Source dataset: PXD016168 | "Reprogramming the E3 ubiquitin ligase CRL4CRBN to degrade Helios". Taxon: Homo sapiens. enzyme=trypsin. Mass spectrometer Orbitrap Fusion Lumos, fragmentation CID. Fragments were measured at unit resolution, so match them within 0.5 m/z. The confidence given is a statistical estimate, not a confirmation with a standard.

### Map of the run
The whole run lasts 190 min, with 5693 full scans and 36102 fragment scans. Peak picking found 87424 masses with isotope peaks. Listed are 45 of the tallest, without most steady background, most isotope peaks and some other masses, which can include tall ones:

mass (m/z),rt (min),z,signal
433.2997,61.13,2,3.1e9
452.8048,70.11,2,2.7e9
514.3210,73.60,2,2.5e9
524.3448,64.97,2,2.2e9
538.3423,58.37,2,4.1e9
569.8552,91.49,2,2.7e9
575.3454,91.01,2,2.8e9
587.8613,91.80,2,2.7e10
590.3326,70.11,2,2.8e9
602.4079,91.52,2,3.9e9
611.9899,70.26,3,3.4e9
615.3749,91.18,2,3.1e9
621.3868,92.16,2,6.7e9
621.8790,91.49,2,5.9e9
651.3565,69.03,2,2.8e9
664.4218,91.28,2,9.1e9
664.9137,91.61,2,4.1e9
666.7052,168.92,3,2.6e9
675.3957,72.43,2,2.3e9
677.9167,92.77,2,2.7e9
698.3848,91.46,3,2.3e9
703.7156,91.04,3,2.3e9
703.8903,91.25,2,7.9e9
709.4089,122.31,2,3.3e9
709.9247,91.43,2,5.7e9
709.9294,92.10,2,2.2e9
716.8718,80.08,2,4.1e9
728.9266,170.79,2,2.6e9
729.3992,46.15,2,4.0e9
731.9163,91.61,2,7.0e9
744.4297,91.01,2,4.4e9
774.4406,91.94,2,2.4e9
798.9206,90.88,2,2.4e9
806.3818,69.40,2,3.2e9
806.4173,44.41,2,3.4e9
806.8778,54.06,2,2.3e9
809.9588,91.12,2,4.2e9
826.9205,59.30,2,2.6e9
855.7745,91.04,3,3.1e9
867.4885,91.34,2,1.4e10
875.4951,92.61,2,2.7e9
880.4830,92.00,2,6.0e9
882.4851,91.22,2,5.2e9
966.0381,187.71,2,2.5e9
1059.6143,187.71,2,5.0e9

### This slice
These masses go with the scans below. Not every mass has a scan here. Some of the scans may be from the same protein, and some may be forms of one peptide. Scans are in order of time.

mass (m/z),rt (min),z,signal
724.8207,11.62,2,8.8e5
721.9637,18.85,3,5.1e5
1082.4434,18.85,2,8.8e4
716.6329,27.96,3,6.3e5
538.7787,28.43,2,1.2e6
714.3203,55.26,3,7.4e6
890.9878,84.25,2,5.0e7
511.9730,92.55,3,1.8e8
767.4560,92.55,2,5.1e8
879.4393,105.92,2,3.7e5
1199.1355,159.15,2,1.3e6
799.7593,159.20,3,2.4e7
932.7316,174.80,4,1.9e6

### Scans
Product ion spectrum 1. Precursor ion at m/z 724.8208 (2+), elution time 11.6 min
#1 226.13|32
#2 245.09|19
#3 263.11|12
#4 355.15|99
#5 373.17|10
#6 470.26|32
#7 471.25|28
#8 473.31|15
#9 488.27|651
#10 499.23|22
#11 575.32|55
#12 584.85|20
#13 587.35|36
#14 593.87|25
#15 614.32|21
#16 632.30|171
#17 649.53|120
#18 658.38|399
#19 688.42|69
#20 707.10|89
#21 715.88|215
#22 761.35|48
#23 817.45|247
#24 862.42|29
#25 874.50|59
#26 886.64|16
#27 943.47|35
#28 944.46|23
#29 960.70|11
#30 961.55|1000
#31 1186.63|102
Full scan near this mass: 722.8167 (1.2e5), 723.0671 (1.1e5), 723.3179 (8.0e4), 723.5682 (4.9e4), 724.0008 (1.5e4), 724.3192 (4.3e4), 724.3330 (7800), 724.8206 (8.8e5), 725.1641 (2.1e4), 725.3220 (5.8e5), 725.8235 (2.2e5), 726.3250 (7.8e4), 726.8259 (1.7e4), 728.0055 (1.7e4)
Annotation:
961.55 → b7
488.27 → y4
817.45 → b5
715.88 → parent-18^2
632.30 → y6
1186.63 → b9
688.42 → b4
874.50 → b6
575.32 → y5
761.35 → y7
587.35 → b3
943.47 → b7-18
470.26 → y4-18
862.42 → y8
614.32 → y6-18
473.31 → b2
263.11 → y2
373.17 → y3-18
Possible peptides:
#1 (+229.16)-NENTEGSPQED | 0.99

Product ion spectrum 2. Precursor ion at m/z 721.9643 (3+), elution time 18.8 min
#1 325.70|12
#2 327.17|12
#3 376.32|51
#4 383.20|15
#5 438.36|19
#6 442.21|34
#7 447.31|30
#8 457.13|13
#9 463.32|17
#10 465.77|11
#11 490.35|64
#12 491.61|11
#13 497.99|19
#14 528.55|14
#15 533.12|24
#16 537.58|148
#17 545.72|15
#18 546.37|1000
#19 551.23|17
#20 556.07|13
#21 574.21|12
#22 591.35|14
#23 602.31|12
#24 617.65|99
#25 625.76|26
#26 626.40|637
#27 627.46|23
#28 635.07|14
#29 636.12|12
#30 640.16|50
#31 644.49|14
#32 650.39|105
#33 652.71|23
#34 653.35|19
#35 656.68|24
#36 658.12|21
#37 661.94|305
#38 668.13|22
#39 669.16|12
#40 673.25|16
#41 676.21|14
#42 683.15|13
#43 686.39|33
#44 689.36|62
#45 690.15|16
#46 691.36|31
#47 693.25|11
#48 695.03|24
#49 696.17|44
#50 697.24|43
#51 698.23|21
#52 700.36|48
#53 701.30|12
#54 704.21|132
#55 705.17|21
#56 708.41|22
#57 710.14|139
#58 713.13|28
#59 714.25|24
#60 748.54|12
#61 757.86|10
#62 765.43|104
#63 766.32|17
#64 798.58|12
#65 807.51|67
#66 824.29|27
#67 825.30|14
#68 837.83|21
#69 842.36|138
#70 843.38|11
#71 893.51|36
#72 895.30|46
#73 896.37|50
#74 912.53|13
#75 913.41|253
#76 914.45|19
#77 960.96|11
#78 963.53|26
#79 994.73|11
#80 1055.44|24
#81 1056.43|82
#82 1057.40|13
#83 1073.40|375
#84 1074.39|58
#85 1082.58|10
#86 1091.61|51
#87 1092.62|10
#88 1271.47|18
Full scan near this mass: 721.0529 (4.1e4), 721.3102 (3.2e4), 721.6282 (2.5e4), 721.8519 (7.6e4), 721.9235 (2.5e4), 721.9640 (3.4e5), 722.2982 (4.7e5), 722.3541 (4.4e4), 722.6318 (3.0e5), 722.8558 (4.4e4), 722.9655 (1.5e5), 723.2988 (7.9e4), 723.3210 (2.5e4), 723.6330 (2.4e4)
Annotation:
546.37 → y7^2
626.40 → y8^2
1073.40 → b8
661.94 → y9^2
913.41 → b7
537.58 → b8^2 or y7-18^2
842.36 → b6
650.39 → y3
765.43 → y4
617.65 → y8-18^2 or y8-17^2
1056.43 → b8-17
807.51 → y11^2
490.35 → y2
1074.39 → b8 M+1
1091.61 → y7
376.32 → y1
896.37 → b7-17
700.36 → b11^2
696.17 → b5-18
893.51 → y5
691.36 → b11-18^2
447.31 → y5^2
824.29 → b6-18
1055.44 → b8-18
533.12 → b4-18
837.83 → b13^2
914.45 → b7 M+1
766.32 → y4 M+1
825.30 → b6-18 M+1
1057.40 → b8-17 M+1
843.38 → b6 M+1
1092.62 → y7 M+1
Possible peptides:
#1 ENC(+57.02)M(+15.99)YQAC(+57.02)PTQDC(+57.02)NK(+229.16) | 0.99

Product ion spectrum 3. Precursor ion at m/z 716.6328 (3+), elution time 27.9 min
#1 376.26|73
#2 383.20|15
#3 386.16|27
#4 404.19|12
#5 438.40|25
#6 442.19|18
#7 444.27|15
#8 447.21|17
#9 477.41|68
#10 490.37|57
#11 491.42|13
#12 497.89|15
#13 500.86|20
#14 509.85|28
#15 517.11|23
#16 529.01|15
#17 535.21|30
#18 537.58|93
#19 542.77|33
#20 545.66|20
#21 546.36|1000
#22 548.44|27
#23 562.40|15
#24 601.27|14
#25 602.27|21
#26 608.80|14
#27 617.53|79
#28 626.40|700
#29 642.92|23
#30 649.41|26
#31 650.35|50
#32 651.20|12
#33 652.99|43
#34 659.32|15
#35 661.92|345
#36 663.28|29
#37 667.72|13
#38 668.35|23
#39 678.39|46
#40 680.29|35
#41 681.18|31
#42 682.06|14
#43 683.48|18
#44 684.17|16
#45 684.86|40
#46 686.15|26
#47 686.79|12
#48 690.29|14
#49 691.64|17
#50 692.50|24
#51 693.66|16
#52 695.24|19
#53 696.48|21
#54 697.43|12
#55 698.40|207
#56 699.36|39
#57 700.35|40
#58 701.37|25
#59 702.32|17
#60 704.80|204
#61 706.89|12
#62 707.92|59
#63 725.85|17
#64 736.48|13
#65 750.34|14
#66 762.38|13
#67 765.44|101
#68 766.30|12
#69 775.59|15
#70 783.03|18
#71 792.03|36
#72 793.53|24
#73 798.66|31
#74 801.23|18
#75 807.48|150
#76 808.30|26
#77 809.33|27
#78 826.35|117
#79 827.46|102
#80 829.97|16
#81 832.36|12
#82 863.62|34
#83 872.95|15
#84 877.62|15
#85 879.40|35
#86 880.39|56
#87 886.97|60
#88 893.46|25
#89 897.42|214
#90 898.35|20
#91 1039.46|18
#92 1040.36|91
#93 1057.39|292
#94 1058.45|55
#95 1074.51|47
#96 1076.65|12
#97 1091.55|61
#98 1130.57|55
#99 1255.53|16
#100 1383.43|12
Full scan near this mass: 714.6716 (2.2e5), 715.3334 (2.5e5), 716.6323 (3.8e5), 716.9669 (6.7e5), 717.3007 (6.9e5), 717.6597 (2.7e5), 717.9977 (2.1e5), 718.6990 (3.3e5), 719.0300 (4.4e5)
Relative to scan 2, the neutral mass is about 15.99 Da lighter. Shared peaks include scan 2's y3, y4, y5, y7, y7^2, y8^2, y9^2 and y11^2. Moved by the same mass, divided by the ion's charge: scan 2's b6 to 826.35, b7 to 897.42, b8 to 1057.39, b11^2 to 692.50.
Annotation:
546.36 → y7^2
626.40 → y8^2
661.92 → y9^2
1057.39 → b8
897.42 → b7
698.40 → b5
807.48 → y11^2
826.35 → b6
765.44 → y4
537.58 → y7-18^2
1040.36 → b8-17
1091.55 → y7
886.97 → b14^2
490.37 → y2
1058.45 → b8 M+1
650.35 → y3
1074.51 → y7-17
699.36 → b5 M+1
680.29 → b5-18
879.40 → b7-18
535.21 → b4
809.33 → b6-17
386.16 → b3-18
893.46 → y5
692.50 → b11^2
898.35 → b7 M+1
491.42 → y2 M+1
651.20 → y3 M+1
766.30 → y4 M+1
Possible peptides:
#1 ENC(+57.02)MYQAC(+57.02)PTQDC(+57.02)NK(+229.16) | 0.99

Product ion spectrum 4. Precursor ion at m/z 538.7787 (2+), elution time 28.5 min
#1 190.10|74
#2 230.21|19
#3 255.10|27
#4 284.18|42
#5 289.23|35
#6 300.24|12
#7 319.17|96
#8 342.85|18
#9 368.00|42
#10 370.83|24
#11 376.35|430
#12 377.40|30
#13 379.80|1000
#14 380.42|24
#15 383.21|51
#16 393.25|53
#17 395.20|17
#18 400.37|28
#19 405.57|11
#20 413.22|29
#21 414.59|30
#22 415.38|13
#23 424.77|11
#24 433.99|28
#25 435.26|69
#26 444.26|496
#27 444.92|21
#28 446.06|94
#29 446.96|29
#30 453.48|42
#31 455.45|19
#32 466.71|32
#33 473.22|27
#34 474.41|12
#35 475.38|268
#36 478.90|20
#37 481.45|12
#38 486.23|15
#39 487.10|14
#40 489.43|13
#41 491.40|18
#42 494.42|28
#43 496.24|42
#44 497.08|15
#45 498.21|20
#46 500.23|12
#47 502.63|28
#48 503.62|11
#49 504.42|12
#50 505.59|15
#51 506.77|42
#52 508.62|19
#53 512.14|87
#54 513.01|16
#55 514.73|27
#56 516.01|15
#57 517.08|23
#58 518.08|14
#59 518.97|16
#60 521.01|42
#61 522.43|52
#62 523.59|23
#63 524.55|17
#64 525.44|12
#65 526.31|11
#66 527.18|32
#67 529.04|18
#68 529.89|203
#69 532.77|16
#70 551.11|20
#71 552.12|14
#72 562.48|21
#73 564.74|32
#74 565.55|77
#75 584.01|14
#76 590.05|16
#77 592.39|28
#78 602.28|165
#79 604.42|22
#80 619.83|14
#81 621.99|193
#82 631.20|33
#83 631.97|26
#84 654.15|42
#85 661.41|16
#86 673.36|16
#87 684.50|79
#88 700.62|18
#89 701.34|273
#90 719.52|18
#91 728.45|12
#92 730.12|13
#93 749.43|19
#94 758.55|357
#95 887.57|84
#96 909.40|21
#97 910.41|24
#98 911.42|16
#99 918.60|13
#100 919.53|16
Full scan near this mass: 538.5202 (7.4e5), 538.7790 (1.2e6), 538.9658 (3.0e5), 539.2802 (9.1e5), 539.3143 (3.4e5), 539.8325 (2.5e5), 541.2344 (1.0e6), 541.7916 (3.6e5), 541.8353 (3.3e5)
Annotation:
379.80 → y5^2
444.26 → y6^2
376.35 → y1
758.55 → y5
701.34 → b6
475.38 → y2
529.89 → parent-18^2
602.28 → b5
319.17 → b2
887.57 → y6
190.10 → b1
377.40 → y1 M+1
473.22 → b4
604.42 → y3
474.41 → b4 M+1
Possible peptides:
#1 (+42.01)-M(+15.99)EPGEVK(+229.16) | 0.99

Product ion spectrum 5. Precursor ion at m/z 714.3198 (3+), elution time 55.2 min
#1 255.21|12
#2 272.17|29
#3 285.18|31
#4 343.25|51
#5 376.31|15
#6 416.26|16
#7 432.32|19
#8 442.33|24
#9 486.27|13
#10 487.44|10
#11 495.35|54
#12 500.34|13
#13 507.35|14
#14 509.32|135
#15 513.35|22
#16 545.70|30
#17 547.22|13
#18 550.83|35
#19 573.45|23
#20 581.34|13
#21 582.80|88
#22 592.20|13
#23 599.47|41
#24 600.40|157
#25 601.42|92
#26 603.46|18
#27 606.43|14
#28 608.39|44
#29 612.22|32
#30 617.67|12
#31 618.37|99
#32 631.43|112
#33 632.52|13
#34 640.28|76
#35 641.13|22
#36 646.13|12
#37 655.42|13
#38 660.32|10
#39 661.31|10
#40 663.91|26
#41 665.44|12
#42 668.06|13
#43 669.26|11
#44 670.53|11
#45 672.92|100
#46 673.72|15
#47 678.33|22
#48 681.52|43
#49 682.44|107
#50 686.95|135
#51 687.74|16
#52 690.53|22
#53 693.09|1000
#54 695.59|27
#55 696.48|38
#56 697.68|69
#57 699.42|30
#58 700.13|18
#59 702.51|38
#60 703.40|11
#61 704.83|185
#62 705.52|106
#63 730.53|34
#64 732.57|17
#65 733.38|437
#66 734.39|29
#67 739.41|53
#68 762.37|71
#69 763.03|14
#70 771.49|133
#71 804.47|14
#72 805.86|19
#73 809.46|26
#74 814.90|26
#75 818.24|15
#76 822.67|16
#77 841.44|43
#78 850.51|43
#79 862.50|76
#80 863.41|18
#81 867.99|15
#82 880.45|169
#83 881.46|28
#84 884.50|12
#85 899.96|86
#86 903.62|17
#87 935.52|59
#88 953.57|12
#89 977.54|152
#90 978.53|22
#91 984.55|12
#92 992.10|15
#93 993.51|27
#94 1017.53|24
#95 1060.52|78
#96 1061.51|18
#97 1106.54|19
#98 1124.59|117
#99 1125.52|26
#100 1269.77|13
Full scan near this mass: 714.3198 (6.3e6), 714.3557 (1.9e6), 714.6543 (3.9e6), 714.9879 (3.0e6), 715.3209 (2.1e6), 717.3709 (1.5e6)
Annotation:
733.38 → b5
704.83 → y12^2 or b10-18^2
880.45 → b6
600.40 → y6
977.54 → y9
509.32 → b7^2
771.49 → b11^2
1124.59 → y10
631.43 → y11^2 or b9-18^2
618.37 → b4
582.80 → b8^2
899.96 → b14^2
640.28 → b9^2
862.50 → y8
935.52 → b15^2
495.35 → y5-18
343.25 → y3
841.44 → b13-18^2
850.51 → b13^2
272.17 → y2
734.39 → b5 M+1
881.46 → b6 M+1
814.90 → b12^2
1125.52 → y10 M+1
1017.53 → b7
442.33 → y4
513.35 → y5
978.53 → y9 M+1
863.41 → y8 M+1
Possible peptides:
#1 (+229.16)-GESDDFHM(+15.99)DFDSAVAPR | 0.99

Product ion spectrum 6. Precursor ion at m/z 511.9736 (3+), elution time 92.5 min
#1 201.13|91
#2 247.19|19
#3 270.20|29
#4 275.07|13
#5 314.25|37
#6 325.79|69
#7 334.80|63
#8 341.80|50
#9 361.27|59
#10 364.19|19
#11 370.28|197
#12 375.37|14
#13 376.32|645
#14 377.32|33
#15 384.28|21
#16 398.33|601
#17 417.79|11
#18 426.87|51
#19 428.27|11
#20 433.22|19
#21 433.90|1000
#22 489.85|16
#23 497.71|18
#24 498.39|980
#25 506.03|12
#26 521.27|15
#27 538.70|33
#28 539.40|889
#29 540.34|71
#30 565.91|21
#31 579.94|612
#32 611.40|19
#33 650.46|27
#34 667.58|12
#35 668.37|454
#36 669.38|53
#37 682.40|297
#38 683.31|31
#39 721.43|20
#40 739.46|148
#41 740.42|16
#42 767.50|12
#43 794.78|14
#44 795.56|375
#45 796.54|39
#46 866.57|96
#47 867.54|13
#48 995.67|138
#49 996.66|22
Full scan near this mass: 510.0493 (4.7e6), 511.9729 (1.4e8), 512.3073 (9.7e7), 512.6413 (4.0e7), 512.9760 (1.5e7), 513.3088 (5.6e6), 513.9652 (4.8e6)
Annotation:
433.90 → b7^2
498.39 → b8^2
539.40 → y2
376.32 → y1
579.94 → b9^2
398.33 → b6^2
668.37 → y3
795.56 → b6
682.40 → b5
370.28 → y4^2
739.46 → y4
995.67 → b8
866.57 → b7
540.34 → y2 M+1
334.80 → y3^2
669.38 → y3 M+1
426.87 → y5^2
341.80 → b5^2
796.54 → b6 M+1
377.32 → y1 M+1
683.31 → b5 M+1
270.20 → y2^2
650.46 → y3-18
996.66 → b8 M+1
740.42 → y4 M+1
867.54 → b7 M+1
Possible peptides:
#1 (+229.16)-PNLGAIAEYK(+229.16) | 0.90

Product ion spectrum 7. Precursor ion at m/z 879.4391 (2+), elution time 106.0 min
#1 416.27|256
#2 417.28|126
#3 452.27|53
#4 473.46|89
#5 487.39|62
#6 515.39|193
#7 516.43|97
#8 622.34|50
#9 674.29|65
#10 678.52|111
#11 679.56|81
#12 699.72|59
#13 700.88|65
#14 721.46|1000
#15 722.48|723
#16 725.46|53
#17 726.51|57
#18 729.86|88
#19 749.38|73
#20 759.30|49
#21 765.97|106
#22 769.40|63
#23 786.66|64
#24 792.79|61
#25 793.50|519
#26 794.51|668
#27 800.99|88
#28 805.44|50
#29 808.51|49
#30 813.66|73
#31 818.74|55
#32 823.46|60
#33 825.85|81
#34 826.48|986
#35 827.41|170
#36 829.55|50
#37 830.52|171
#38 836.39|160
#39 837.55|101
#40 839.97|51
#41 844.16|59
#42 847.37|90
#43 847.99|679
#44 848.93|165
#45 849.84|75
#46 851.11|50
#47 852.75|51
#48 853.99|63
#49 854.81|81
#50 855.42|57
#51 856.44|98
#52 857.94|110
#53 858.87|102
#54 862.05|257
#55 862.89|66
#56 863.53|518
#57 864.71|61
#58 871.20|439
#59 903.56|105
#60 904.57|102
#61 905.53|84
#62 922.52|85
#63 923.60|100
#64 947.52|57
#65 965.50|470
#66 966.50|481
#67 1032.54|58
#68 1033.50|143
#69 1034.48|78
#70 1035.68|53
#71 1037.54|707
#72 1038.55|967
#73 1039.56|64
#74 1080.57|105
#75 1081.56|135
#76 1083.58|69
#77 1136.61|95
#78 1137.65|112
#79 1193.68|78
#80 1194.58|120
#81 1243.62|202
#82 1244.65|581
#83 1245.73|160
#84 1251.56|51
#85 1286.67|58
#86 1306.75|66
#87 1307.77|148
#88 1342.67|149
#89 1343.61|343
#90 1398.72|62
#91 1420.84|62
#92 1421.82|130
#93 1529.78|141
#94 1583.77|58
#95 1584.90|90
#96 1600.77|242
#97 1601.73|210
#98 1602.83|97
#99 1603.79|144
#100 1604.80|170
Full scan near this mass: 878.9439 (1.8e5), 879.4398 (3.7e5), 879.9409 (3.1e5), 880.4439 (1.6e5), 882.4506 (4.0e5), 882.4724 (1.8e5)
Annotation:
721.46 → y6
1037.54 → b6
793.50 → b4
965.50 → y8
416.27 → b1
1243.62 → y10
515.39 → b2
836.39 → y7
1342.67 → y11
678.52 → b3
1080.57 → y9
837.55 → y7 M+1
1136.61 → b7
922.52 → b5
1193.68 → b8
1306.75 → b9
487.39 → a2
1420.84 → b10
1583.77 → b11
947.52 → y8-18
452.27 → y3
622.34 → y5
Possible peptides:
#1 (+229.16)-WVYDEDVGINYR | 0.99

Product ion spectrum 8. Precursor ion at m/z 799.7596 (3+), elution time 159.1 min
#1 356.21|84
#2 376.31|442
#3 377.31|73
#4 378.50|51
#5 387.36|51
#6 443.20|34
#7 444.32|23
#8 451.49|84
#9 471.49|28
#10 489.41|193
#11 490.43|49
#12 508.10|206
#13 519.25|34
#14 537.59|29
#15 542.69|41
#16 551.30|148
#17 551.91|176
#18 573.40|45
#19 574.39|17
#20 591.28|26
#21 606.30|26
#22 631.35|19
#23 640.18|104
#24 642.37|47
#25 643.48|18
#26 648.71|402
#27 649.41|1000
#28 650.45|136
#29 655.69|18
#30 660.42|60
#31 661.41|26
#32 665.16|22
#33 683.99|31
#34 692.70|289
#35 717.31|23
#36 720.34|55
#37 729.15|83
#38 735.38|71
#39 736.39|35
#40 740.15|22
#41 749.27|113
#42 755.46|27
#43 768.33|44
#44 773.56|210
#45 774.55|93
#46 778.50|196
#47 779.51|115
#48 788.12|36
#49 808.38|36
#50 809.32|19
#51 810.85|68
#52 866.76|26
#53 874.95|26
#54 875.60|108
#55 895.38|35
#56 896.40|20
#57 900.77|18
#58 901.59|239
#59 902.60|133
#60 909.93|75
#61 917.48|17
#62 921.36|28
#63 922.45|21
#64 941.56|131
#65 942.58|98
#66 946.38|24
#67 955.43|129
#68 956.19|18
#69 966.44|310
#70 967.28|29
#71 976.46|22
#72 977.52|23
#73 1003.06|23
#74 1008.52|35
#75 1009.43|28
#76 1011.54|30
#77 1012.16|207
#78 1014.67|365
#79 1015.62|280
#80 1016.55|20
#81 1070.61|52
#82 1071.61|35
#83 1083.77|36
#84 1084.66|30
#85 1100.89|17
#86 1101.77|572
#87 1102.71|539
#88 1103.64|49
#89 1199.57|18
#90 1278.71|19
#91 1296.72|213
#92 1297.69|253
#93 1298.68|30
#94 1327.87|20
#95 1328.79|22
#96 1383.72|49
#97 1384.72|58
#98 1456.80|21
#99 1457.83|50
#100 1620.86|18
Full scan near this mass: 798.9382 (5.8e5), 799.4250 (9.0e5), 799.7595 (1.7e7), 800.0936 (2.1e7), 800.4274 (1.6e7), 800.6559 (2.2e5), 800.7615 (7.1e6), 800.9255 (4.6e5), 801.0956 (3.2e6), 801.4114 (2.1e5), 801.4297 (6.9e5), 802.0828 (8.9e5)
Annotation:
649.41 → y3
1101.77 → b8
376.31 → y1
648.71 → y8^2
1014.67 → b7
692.70 → y9^2
1015.62 → b7 M+1
901.59 → b6
1296.72 → y8
773.56 → b5
508.10 → b7^2
778.50 → y4
489.41 → y2
551.30 → b8^2
650.45 → y3 M+1
902.60 → b6 M+1
941.56 → y5
955.43 → b14^2
779.51 → y4 M+1
749.27 → y10^2
942.58 → y5 M+1
774.55 → b5 M+1
451.49 → b6^2
729.15 → b11^2
377.31 → y1 M+1
660.42 → b4
1070.61 → y6
1383.72 → y9
490.43 → y2 M+1
642.37 → b4-18
573.40 → b3
1071.61 → y6 M+1
1011.54 → b15^2
755.46 → b5-18
661.41 → b4 M+1
874.95 → b13^2
977.52 → y14^2
1456.80 → b11
1327.87 → b10
643.48 → b4-18 M+1
574.39 → b3 M+1
Possible peptides:
#1 (+229.16)-TIESIQLSPEEYEC(+57.02)LK(+229.16) | 0.99

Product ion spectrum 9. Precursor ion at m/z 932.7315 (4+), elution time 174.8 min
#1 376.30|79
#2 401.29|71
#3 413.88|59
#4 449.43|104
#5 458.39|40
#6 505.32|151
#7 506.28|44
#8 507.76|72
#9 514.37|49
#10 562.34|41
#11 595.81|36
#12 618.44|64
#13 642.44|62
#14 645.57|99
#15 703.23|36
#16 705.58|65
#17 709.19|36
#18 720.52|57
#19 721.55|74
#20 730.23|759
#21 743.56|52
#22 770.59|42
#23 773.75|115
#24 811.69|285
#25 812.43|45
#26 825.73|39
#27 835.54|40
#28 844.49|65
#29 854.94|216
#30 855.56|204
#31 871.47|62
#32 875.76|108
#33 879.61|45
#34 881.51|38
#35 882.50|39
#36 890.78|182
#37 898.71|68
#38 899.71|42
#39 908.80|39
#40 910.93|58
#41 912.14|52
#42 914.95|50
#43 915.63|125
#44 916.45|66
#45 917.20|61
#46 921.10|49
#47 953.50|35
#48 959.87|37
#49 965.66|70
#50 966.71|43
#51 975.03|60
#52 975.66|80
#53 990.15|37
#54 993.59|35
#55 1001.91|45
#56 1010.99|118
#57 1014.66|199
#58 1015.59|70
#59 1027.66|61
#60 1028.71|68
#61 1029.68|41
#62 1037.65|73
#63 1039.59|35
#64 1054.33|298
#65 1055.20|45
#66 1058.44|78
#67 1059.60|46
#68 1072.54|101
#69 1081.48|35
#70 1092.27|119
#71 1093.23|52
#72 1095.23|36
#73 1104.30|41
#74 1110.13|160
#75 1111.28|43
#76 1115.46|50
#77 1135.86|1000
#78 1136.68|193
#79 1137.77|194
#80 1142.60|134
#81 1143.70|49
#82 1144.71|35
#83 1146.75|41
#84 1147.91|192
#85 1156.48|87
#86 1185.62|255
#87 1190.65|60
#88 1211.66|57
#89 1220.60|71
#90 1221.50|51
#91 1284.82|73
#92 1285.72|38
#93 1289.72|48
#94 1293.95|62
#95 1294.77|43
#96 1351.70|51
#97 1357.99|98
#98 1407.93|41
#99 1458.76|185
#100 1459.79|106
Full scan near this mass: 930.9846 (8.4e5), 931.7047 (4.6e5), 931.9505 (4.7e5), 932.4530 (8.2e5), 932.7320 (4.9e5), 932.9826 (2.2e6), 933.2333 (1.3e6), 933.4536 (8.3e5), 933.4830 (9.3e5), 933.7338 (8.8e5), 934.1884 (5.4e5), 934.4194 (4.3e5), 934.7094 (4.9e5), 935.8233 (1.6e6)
Annotation:
1135.86 → b18^2
730.23 → y12^2
1054.33 → b17^2
811.69 → y13^2
854.94 → b13^2
1014.66 → b8
1458.76 → y12
890.78 → b14^2
1142.60 → b9
915.63 → b7
1092.27 → y18^2
1010.99 → y17^2
875.76 → y14^2
1459.79 → y12 M+1
645.57 → b10^2
1357.99 → y22^2
1156.48 → y19^2
401.29 → y3
1015.59 → b8 M+1
916.45 → b7 M+1
844.49 → b6
642.44 → y5
1027.66 → y8
975.03 → y16^2
1190.65 → y9
743.56 → b5
1143.70 → b9 M+1
1289.72 → b10
770.59 → y6
Possible peptides:
#1 (+229.16)-ALNSQTAVQFQQYAAQQYPGNYEQQQILIR | 0.99

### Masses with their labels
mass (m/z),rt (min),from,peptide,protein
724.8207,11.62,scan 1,(+229.16)-NENTEGSPQED,TOP2A
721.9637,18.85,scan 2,ENC(+57.02)M(+15.99)YQAC(+57.02)PTQDC(+57.02)NK(+229.16),RPA1
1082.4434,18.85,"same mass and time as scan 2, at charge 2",ENC(+57.02)M(+15.99)YQAC(+57.02)PTQDC(+57.02)NK(+229.16),RPA1
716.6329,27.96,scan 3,ENC(+57.02)MYQAC(+57.02)PTQDC(+57.02)NK(+229.16),RPA1
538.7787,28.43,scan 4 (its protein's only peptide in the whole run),(+42.01)-M(+15.99)EPGEVK(+229.16),PLEKHM2 (rests on one peptide)
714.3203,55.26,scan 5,(+229.16)-GESDDFHM(+15.99)DFDSAVAPR,TOP2A
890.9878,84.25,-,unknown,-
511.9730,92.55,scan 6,(+229.16)-PNLGAIAEYK(+229.16),-
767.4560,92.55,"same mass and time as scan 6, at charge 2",(+229.16)-PNLGAIAEYK(+229.16),-
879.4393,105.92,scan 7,(+229.16)-WVYDEDVGINYR,TOP2A
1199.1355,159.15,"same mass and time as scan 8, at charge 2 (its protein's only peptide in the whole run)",(+229.16)-TIESIQLSPEEYEC(+57.02)LK(+229.16),PRORP (rests on one peptide)
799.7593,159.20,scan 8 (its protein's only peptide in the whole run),(+229.16)-TIESIQLSPEEYEC(+57.02)LK(+229.16),PRORP (rests on one peptide)
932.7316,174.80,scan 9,(+229.16)-ALNSQTAVQFQQYAAQQYPGNYEQQQILIR,ACBD3

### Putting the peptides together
- Scans 1, 5 and 7: 3 peptides of DNA topoisomerase 2-alpha (TOP2A, P11388). These scans cover residues 62-73, 1241-1251 and 1493-1509 of its 1531 residues.